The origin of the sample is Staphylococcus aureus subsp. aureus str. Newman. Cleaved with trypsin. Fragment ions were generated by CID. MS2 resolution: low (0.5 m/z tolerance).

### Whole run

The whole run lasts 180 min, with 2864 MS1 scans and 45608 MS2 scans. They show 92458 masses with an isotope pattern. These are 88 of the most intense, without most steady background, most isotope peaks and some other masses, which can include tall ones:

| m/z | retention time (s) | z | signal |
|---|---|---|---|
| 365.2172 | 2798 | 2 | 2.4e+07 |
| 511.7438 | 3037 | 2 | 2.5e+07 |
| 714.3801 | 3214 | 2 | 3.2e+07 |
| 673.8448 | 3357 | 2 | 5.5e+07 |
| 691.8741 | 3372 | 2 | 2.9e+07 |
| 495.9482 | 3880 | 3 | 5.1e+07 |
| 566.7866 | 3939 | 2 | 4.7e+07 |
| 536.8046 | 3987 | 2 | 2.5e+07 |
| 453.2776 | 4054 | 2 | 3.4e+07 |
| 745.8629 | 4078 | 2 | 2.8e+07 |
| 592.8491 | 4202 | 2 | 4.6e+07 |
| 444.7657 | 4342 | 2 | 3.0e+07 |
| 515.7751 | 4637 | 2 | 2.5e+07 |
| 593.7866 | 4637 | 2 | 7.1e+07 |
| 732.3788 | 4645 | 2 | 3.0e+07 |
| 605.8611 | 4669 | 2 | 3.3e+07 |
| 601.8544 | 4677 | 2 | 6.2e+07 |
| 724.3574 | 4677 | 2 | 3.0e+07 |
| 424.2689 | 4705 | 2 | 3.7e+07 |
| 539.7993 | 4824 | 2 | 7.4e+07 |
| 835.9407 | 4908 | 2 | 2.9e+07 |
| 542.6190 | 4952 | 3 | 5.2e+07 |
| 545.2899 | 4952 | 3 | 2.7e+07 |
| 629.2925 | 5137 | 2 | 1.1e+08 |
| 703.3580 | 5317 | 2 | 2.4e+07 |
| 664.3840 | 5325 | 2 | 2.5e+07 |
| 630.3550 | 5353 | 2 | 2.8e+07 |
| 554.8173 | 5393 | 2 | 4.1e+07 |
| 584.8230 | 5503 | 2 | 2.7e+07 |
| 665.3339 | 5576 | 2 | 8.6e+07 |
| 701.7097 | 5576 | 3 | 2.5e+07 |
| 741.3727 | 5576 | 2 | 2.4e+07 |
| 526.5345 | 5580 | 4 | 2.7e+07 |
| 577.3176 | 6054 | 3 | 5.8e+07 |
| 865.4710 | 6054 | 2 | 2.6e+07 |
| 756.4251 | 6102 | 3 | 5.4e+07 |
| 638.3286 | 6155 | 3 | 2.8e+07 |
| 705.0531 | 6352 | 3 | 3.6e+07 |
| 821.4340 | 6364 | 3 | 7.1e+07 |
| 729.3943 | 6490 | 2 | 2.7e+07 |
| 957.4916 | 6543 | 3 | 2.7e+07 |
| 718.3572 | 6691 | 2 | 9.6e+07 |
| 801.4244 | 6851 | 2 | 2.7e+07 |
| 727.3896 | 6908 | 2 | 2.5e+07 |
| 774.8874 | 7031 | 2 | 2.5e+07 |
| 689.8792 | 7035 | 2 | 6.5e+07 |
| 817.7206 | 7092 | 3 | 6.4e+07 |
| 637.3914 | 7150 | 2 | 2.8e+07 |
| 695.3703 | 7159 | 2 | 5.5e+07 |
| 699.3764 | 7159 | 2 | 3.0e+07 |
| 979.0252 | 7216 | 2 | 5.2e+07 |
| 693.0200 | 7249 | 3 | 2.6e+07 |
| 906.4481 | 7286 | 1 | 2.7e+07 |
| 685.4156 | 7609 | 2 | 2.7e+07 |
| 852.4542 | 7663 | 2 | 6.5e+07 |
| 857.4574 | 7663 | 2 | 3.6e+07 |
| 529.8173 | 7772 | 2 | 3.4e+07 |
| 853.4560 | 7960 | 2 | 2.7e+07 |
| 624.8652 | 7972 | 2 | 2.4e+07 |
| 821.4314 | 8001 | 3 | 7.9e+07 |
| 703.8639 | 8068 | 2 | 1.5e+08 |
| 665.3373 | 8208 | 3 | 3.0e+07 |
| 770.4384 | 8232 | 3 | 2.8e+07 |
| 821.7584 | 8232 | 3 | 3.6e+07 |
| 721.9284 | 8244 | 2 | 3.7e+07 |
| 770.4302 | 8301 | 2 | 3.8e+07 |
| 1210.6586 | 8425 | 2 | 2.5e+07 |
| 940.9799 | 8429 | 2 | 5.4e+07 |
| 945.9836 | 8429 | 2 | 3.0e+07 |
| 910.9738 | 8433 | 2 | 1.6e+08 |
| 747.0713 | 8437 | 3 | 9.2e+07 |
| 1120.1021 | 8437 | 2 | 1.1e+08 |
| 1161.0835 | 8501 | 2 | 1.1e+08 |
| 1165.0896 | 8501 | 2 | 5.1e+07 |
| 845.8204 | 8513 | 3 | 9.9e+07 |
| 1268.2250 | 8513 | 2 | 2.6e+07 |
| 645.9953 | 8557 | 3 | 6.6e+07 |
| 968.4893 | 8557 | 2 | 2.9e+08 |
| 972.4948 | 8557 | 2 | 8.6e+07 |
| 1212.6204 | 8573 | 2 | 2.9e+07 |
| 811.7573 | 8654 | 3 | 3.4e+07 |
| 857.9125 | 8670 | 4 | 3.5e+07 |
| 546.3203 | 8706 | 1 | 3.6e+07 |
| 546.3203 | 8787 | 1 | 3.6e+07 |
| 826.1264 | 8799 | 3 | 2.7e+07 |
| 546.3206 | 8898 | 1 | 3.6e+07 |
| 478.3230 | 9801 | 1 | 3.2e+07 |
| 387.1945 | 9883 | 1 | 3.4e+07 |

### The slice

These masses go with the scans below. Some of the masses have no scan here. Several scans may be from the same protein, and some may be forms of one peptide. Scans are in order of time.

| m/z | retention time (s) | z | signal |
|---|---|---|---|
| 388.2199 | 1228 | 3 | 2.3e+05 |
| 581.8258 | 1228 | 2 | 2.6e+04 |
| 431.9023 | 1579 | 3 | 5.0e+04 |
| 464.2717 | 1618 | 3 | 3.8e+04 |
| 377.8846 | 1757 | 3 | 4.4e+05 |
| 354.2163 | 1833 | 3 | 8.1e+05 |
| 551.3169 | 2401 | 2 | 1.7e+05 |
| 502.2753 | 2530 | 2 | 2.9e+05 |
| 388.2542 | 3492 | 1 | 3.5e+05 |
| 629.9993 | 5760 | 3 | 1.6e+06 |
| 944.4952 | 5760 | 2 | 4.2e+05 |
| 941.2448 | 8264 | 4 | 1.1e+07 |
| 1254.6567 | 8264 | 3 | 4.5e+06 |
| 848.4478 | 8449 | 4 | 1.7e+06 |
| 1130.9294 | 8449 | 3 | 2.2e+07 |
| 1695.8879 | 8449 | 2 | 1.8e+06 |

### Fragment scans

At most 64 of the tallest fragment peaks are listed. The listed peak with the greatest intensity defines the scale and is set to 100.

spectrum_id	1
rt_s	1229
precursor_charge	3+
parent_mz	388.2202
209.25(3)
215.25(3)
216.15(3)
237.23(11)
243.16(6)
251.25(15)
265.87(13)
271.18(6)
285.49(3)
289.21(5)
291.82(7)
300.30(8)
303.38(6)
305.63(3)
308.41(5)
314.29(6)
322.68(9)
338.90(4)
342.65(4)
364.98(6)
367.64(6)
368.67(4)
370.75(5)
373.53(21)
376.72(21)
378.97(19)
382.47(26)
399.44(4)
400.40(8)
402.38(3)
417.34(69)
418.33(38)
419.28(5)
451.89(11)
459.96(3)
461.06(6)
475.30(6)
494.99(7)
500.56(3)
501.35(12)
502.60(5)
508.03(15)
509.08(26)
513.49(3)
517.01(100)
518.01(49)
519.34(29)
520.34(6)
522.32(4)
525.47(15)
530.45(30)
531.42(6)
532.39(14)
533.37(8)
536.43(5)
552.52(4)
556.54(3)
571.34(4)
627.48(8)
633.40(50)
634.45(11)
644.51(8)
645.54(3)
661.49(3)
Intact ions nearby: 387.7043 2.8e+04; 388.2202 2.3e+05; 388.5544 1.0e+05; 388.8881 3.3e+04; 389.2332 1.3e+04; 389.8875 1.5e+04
Annotated peaks: b4-H2O++ = 251.25, y4++ = 265.87, b2 = 271.18, y2 = 303.38, y5++ = 322.68, y6++ = 373.53, prec-H2O+++ = 382.47, y3 = 417.34, y8++ = 475.30, b4-H2O = 501.35, b8++ = 509.08, b4 = 519.34, b4 iso1 = 520.34, y4 = 530.45, y4 iso1 = 531.42, y5-NH3 = 627.48, b5 = 633.40, b5 iso1 = 634.45, y5 = 644.51, y5 iso1 = 645.54
Sequence: [Carbamidomethyl]-RGFTNINRK
Reliability: fairly high, 90%
From: Large ribosomal subunit protein uL15 (rplO, A6QJ73)

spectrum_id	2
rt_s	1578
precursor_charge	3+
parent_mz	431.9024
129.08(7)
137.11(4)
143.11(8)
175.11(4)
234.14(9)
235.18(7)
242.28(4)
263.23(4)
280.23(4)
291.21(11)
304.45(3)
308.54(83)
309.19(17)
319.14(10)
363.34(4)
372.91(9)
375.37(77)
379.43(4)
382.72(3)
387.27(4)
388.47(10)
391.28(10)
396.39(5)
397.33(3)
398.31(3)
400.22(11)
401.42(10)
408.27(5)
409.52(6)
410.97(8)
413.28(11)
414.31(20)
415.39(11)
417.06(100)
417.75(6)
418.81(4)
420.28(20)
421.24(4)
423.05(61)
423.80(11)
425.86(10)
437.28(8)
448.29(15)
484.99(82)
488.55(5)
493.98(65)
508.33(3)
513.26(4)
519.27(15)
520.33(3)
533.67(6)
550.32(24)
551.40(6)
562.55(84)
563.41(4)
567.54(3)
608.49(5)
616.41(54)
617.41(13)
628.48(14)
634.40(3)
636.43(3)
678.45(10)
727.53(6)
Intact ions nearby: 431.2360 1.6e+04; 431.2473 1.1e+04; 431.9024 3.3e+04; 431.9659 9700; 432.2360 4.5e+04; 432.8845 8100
Annotated peaks: a1 = 143.11, y1 = 175.11, a2 = 280.23, y6++ = 308.54, y3 = 319.14, y7++ = 372.91, y10+++ = 375.37, b6++ = 388.47, b7++ = 423.80, b3 = 437.28, y4 = 448.29, y9-H2O++ = 484.99, y9++ = 493.98, y5 = 519.27, y5 iso1 = 520.33, b4 = 550.32, y10++ = 562.55, y6 = 616.41, y6 iso1 = 617.41, b5 = 678.45
Sequence: [Carbamidomethyl]-LHELKPAEGSR
Reliability: medium, 70%
Lower-ranked matches: LH[Carbamidomethyl]ELKPAEGSR - very low, 10%; other - very low, 20%
The doubt is over which residue is modified.
From: Large ribosomal subunit protein uL15 (rplO, A6QJ73), if the peptide is right

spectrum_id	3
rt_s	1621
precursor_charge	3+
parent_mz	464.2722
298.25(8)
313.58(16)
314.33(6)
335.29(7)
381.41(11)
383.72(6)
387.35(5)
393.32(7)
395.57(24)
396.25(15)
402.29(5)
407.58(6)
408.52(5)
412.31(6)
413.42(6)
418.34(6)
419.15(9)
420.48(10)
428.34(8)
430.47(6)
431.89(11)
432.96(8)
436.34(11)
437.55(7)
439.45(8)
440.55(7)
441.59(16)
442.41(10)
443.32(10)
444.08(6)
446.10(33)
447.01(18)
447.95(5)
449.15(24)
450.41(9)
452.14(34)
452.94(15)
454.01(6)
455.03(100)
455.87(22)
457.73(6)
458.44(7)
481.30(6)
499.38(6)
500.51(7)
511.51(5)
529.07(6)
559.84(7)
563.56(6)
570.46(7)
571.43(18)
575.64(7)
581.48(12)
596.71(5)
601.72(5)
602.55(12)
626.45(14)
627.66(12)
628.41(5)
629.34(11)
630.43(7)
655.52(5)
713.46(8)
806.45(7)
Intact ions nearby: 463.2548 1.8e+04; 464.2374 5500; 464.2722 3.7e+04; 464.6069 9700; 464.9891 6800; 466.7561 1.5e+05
Annotated peaks: y6++ = 313.58, b3 = 387.35, y11+++ = 419.15, b7++ = 431.89, y10++ = 571.43, y6 = 626.45, b5 = 629.34
Sequence: K[Label:13C(6)15N(2)]LHELK[Label:13C(6)15N(2)]PAEGSR[Label:13C(6)15N(4)]
Reliability: high, 99%
From: Large ribosomal subunit protein uL15 (rplO, A6QJ73)

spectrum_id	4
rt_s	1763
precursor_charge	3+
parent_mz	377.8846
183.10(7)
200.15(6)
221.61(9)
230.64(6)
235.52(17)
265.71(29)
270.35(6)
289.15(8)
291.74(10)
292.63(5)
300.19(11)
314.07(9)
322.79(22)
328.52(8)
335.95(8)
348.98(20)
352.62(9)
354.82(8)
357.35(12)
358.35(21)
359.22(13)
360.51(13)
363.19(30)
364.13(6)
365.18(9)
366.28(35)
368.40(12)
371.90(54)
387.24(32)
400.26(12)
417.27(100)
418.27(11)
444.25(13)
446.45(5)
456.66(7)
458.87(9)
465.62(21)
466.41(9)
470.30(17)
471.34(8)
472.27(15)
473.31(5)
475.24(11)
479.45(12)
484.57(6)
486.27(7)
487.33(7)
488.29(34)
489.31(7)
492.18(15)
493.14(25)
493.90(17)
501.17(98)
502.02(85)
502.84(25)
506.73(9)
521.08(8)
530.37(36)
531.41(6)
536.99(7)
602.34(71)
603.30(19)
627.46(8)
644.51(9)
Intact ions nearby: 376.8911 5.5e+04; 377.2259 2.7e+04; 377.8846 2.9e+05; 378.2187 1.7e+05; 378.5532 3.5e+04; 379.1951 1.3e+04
Compared with scan 1, the neutral mass is about 31.01 Da lighter. Recurring here: that scan's y3, y4, y4++, y5++ and y8++. Shifted by that mass: scan 1's b4 to 488.29, b5 to 602.34.
Annotated peaks: b1 = 183.10, y4++ = 265.71, y5++ = 322.79, b6++ = 358.35, prec-H2O+++ = 371.90, b3 = 387.24, y3-NH3 = 400.26, y3 = 417.27, y3 iso1 = 418.27, b4-H2O = 470.30, b4-H2O iso1 = 471.34, y8++ = 475.24, b4 = 488.29, b4 iso1 = 489.31, y4 = 530.37, y4 iso1 = 531.41, b5 = 602.34, b5 iso1 = 603.30
Sequence: [Delta:H(2)C(2)]-RGFTNINRK
Reliability: medium, 80%
Lower-ranked matches: other - very low, 20%
From: Large ribosomal subunit protein uL15 (rplO, A6QJ73), if the peptide is right

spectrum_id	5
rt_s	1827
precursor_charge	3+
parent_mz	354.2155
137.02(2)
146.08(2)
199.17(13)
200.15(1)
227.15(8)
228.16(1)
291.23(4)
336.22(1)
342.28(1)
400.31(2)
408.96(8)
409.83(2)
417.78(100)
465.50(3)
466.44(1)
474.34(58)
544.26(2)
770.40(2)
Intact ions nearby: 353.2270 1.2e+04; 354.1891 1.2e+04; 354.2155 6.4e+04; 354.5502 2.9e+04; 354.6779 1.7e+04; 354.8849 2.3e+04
Annotated peaks: y1-H2O = 137.02, a2 = 199.17, b2 = 227.15, y2 = 291.23, y8-H2O++ = 408.96, y8++ = 417.78, y9-H2O++ = 465.50, y9++ = 474.34, b8 = 770.40
Sequence: ILGNGSLDK[Label:13C(6)15N(2)]K[Label:13C(6)15N(2)]
Reliability: medium, 80%
Lower-ranked matches: other - very low, 20%
From: Large ribosomal subunit protein uL15 (rplO, A6QJ73), if the peptide is right

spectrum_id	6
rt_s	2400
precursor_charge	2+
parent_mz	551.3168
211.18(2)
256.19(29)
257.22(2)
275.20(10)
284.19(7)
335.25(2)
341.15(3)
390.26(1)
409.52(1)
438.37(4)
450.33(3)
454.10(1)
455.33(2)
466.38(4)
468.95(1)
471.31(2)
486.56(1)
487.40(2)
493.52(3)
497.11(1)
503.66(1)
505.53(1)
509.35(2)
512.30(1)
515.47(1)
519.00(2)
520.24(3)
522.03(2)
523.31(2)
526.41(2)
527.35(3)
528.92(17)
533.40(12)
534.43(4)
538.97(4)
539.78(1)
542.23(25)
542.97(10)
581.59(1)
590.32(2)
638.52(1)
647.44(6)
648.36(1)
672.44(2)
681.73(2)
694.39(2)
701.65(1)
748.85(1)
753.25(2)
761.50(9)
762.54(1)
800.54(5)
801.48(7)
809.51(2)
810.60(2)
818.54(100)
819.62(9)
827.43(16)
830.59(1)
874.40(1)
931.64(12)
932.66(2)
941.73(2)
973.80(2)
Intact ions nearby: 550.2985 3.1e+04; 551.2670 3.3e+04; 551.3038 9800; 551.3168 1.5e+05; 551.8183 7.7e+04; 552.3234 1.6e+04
Annotated peaks: a2 = 256.19, y2 = 275.20, b2 = 284.19, b3 = 341.15, b4-NH3 = 438.37, b4 = 455.33, y9++ = 466.38, prec-H2O++ = 542.23, y6 = 647.44, y6 iso1 = 648.36, b7-H2O = 694.39, y7 = 761.50, y7 iso1 = 762.54, y8-H2O = 800.54, y8-NH3 = 801.48, y8 = 818.54, y8 iso1 = 819.62, b8 = 827.43, y9 = 931.64, y9 iso1 = 932.66
Sequence: [Carbamidomethyl]-ILGNGSLDKK
Reliability: medium, 80%
Lower-ranked matches: other - very low, 20%
From: Large ribosomal subunit protein uL15 (rplO, A6QJ73), if the peptide is right

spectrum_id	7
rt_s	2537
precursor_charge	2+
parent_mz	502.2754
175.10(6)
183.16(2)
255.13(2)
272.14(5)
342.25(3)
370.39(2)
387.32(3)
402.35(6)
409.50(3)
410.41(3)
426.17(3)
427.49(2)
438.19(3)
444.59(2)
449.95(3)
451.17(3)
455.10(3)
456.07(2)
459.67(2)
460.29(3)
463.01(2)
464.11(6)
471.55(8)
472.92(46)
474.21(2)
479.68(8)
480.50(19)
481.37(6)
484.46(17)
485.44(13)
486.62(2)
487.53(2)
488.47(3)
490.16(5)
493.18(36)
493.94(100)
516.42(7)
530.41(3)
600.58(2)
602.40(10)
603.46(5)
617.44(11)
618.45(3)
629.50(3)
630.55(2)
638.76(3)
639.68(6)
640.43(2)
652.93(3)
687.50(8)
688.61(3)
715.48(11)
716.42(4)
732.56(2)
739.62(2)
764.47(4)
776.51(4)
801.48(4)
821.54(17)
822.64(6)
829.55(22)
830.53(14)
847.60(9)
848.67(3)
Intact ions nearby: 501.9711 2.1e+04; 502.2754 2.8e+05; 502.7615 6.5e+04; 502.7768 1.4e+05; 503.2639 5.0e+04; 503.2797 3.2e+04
Annotated peaks: b1 = 183.16, b3 = 387.32, y3 = 402.35, b4 = 488.47, prec-H2O++ = 493.18, y4 = 516.42, b5 = 602.40, b5 iso1 = 603.46, y5 = 617.44, y5 iso1 = 618.45, a6 = 687.50, b6 = 715.48, b6 iso1 = 716.42, y6 = 764.47, y7 = 821.54, y7 iso1 = 822.64, b7 = 829.55, b7 iso1 = 830.53
Sequence: [Delta:H(2)C(2)]-RGFTNINR
Reliability: fairly high, 85%
Lower-ranked matches: other - very low, 15%
From: Large ribosomal subunit protein uL15 (rplO, A6QJ73)

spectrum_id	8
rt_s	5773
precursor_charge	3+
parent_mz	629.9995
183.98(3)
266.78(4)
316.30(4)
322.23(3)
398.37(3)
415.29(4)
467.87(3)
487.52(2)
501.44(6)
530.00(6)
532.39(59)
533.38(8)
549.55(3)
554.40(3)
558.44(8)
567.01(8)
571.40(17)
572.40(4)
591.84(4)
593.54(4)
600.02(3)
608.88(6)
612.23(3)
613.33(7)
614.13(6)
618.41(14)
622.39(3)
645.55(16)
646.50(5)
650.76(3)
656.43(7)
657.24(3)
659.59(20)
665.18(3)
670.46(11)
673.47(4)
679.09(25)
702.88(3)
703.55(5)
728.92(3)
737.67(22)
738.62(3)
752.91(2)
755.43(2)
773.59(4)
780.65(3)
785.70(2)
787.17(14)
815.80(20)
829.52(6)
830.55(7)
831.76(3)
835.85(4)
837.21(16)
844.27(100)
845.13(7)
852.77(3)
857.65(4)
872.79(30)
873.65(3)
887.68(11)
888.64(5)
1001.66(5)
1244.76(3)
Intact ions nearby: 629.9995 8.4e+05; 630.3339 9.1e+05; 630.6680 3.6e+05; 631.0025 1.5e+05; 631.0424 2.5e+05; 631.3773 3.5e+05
Annotated peaks: y4++ = 266.78, b4 = 316.30, y2 = 322.23, b5 = 415.29, b10++ = 501.44, b11++ = 530.00, y4 = 532.39, y4 iso1 = 533.38, b6-NH3 = 554.40, b12++ = 558.44, b6 = 571.40, b6 iso1 = 572.40, b13++ = 622.39, y5 = 645.55, y5 iso1 = 646.50, y12++ = 659.59, b14++ = 679.09, y13++ = 737.67, y6 = 773.59, y14++ = 787.17, y15++ = 815.80, y7 = 830.55, y16++ = 844.27, b17++ = 857.65, y17++ = 872.79, y8 = 887.68, y8 iso1 = 888.64, b10 = 1001.66
Sequence: [Carbamidomethyl]-SGGGVRPGFEGGQLPLFR
Reliability: medium, 75%
Lower-ranked matches: other - very low, 25%
From: Large ribosomal subunit protein uL15 (rplO, A6QJ73), if the peptide is right

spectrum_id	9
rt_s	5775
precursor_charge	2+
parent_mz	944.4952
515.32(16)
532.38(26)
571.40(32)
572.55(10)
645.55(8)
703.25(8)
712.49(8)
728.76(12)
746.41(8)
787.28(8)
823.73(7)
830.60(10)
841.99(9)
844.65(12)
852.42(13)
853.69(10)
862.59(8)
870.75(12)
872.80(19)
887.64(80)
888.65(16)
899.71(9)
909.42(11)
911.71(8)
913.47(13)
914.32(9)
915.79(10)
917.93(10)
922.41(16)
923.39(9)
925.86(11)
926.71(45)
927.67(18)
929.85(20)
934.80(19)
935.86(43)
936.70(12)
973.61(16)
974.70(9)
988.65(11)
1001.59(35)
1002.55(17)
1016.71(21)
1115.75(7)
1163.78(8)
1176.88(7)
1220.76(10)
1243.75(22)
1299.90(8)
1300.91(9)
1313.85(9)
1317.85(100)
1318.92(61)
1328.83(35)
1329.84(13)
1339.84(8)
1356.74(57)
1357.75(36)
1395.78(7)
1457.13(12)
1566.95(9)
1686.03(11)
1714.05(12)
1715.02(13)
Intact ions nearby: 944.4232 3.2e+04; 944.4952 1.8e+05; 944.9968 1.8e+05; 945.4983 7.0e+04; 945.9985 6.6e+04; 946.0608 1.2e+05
Annotated peaks: y4-NH3 = 515.32, y4 = 532.38, b6 = 571.40, b6 iso1 = 572.55, y5 = 645.55, y14++ = 787.28, y7 = 830.60, y17++ = 872.80, y8 = 887.64, y8 iso1 = 888.65, prec-H2O++ = 935.86, a10 = 973.61, b10 = 1001.59, b10 iso1 = 1002.55, y9 = 1016.71, b12 = 1115.75, y10 = 1163.78, y11 = 1220.76, b13 = 1243.75, y12 = 1317.85, y12 iso1 = 1318.92, a14 = 1328.83, b14-NH3 = 1339.84, b14 = 1356.74, b14 iso1 = 1357.75, b16 = 1566.95, a17 = 1686.03, b17 = 1714.05, b17 iso1 = 1715.02
Sequence: [Carbamidomethyl]-SGGGVRPGFEGGQLPLFR
Reliability: medium, 65%
Lower-ranked matches: other - very low, 35%
From: Large ribosomal subunit protein uL15 (rplO, A6QJ73), if the peptide is right

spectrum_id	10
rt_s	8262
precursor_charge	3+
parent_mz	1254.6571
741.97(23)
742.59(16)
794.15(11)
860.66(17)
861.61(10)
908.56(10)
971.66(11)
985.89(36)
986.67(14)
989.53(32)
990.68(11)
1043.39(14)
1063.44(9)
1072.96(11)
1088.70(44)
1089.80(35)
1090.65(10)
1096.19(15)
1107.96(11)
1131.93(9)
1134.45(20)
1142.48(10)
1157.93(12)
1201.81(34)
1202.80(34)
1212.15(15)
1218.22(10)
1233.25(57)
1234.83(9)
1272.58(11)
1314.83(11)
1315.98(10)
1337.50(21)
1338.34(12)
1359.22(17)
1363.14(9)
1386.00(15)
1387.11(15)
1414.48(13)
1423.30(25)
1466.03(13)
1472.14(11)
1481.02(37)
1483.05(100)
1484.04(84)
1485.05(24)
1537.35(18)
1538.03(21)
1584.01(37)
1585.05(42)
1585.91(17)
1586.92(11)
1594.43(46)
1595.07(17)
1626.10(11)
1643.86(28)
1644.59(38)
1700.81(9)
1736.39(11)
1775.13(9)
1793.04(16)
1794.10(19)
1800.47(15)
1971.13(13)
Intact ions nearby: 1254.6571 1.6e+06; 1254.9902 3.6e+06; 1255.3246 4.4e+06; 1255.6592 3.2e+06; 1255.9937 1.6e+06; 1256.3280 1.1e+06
Annotated peaks: y14++ = 741.97, y8 = 860.66, y8 iso1 = 861.61, y9-H2O = 971.66, y19++ = 985.89, y9 = 989.53, y9 iso1 = 990.68, y20++ = 1043.39, y10 = 1088.70, y10 iso1 = 1089.80, y30+++ = 1096.19, y21++ = 1107.96, y11 = 1201.81, y12 = 1314.83, y12 iso1 = 1315.98, y25++ = 1359.22, y13 = 1386.00, y14 = 1483.05, y14 iso1 = 1484.04, y15 = 1584.01, y29-H2O++ = 1585.05, y30++ = 1643.86, b15 = 1793.04, b15 iso1 = 1794.10
Sequence: EYAIVNLDQLNKFEDGTEVTPALLVESGVVKNEK
Reliability: fairly high, 90%
From: Large ribosomal subunit protein uL15 (rplO, A6QJ73)

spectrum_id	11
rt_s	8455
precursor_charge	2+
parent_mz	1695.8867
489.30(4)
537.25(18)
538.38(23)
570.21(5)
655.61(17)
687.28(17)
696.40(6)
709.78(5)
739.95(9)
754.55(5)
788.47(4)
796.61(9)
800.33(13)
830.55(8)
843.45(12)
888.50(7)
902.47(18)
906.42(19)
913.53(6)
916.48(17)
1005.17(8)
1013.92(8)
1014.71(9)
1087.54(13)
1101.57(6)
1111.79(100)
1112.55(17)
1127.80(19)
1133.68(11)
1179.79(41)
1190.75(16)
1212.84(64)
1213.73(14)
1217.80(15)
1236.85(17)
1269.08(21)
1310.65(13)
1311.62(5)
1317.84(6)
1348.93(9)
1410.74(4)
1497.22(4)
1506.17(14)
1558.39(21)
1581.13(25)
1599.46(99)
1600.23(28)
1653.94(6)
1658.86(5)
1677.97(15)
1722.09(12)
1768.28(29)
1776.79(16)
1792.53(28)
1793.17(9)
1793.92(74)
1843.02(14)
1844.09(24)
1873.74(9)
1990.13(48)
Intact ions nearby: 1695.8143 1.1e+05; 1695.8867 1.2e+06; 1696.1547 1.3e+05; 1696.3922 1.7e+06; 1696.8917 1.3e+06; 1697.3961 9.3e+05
Compared with scan 10, this peptide measures about 371.19 Da lighter. The peaks in common include that scan's b15. Shifted by that mass: that scan's y8 to 489.30 (y5 here), y11 to 830.55 (y8 here), y13 to 1014.71 (y10 here), y14 to 1111.79 (y11 here), y15 to 1212.84 (y12 here).
Annotated peaks: y5 = 489.30, y16++ = 800.33, y8 = 830.55, y10 = 1014.71, y11 = 1111.79, y12 = 1212.84, y12 iso1 = 1213.73, b14 = 1677.97, b15 = 1793.17, y18 = 1843.02, y19 = 1990.13
Sequence: EYAIVNLDQLNKFEDGTEVTPALLVESGVVK
Reliability: fairly high, 90%
From: Large ribosomal subunit protein uL15 (rplO, A6QJ73)

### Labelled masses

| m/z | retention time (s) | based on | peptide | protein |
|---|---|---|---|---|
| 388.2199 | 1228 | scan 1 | [Carbamidomethyl]-RGFTNINRK | rplO |
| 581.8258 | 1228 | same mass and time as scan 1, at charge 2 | [Carbamidomethyl]-RGFTNINRK | rplO |
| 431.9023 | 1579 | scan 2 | [Carbamidomethyl]-LHELKPAEGSR (uncertain) | rplO, if the peptide is right |
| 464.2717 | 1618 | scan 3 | K[Label:13C(6)15N(2)]LHELK[Label:13C(6)15N(2)]PAEGSR[Label:13C(6)15N(4)] | rplO |
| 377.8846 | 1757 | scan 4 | [Delta:H(2)C(2)]-RGFTNINRK (uncertain) | rplO, if the peptide is right |
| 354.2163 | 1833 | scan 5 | ILGNGSLDK[Label:13C(6)15N(2)]K[Label:13C(6)15N(2)] (uncertain) | rplO, if the peptide is right |
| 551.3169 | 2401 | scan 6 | [Carbamidomethyl]-ILGNGSLDKK (uncertain) | rplO, if the peptide is right |
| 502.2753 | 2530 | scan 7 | [Delta:H(2)C(2)]-RGFTNINR | rplO |
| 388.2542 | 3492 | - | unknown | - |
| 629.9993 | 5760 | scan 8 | [Carbamidomethyl]-SGGGVRPGFEGGQLPLFR (uncertain) | rplO, if the peptide is right |
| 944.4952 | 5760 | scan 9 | [Carbamidomethyl]-SGGGVRPGFEGGQLPLFR (uncertain) | rplO, if the peptide is right |
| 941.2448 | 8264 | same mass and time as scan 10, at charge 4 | EYAIVNLDQLNKFEDGTEVTPALLVESGVVKNEK | rplO |
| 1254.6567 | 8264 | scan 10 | EYAIVNLDQLNKFEDGTEVTPALLVESGVVKNEK | rplO |
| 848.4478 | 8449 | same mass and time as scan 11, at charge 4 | EYAIVNLDQLNKFEDGTEVTPALLVESGVVK | rplO |
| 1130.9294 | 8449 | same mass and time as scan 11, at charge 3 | EYAIVNLDQLNKFEDGTEVTPALLVESGVVK | rplO |
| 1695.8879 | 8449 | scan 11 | EYAIVNLDQLNKFEDGTEVTPALLVESGVVK | rplO |

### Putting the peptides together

- Scans 1, 3, 7, 10 and 11: 5 peptides of Large ribosomal subunit protein uL15 (rplO, A6QJ73). These scans cover residues 2-13 and 64-106 of its 146 residues. Scans 2, 4, 5, 6, 8 and 9 may belong here too.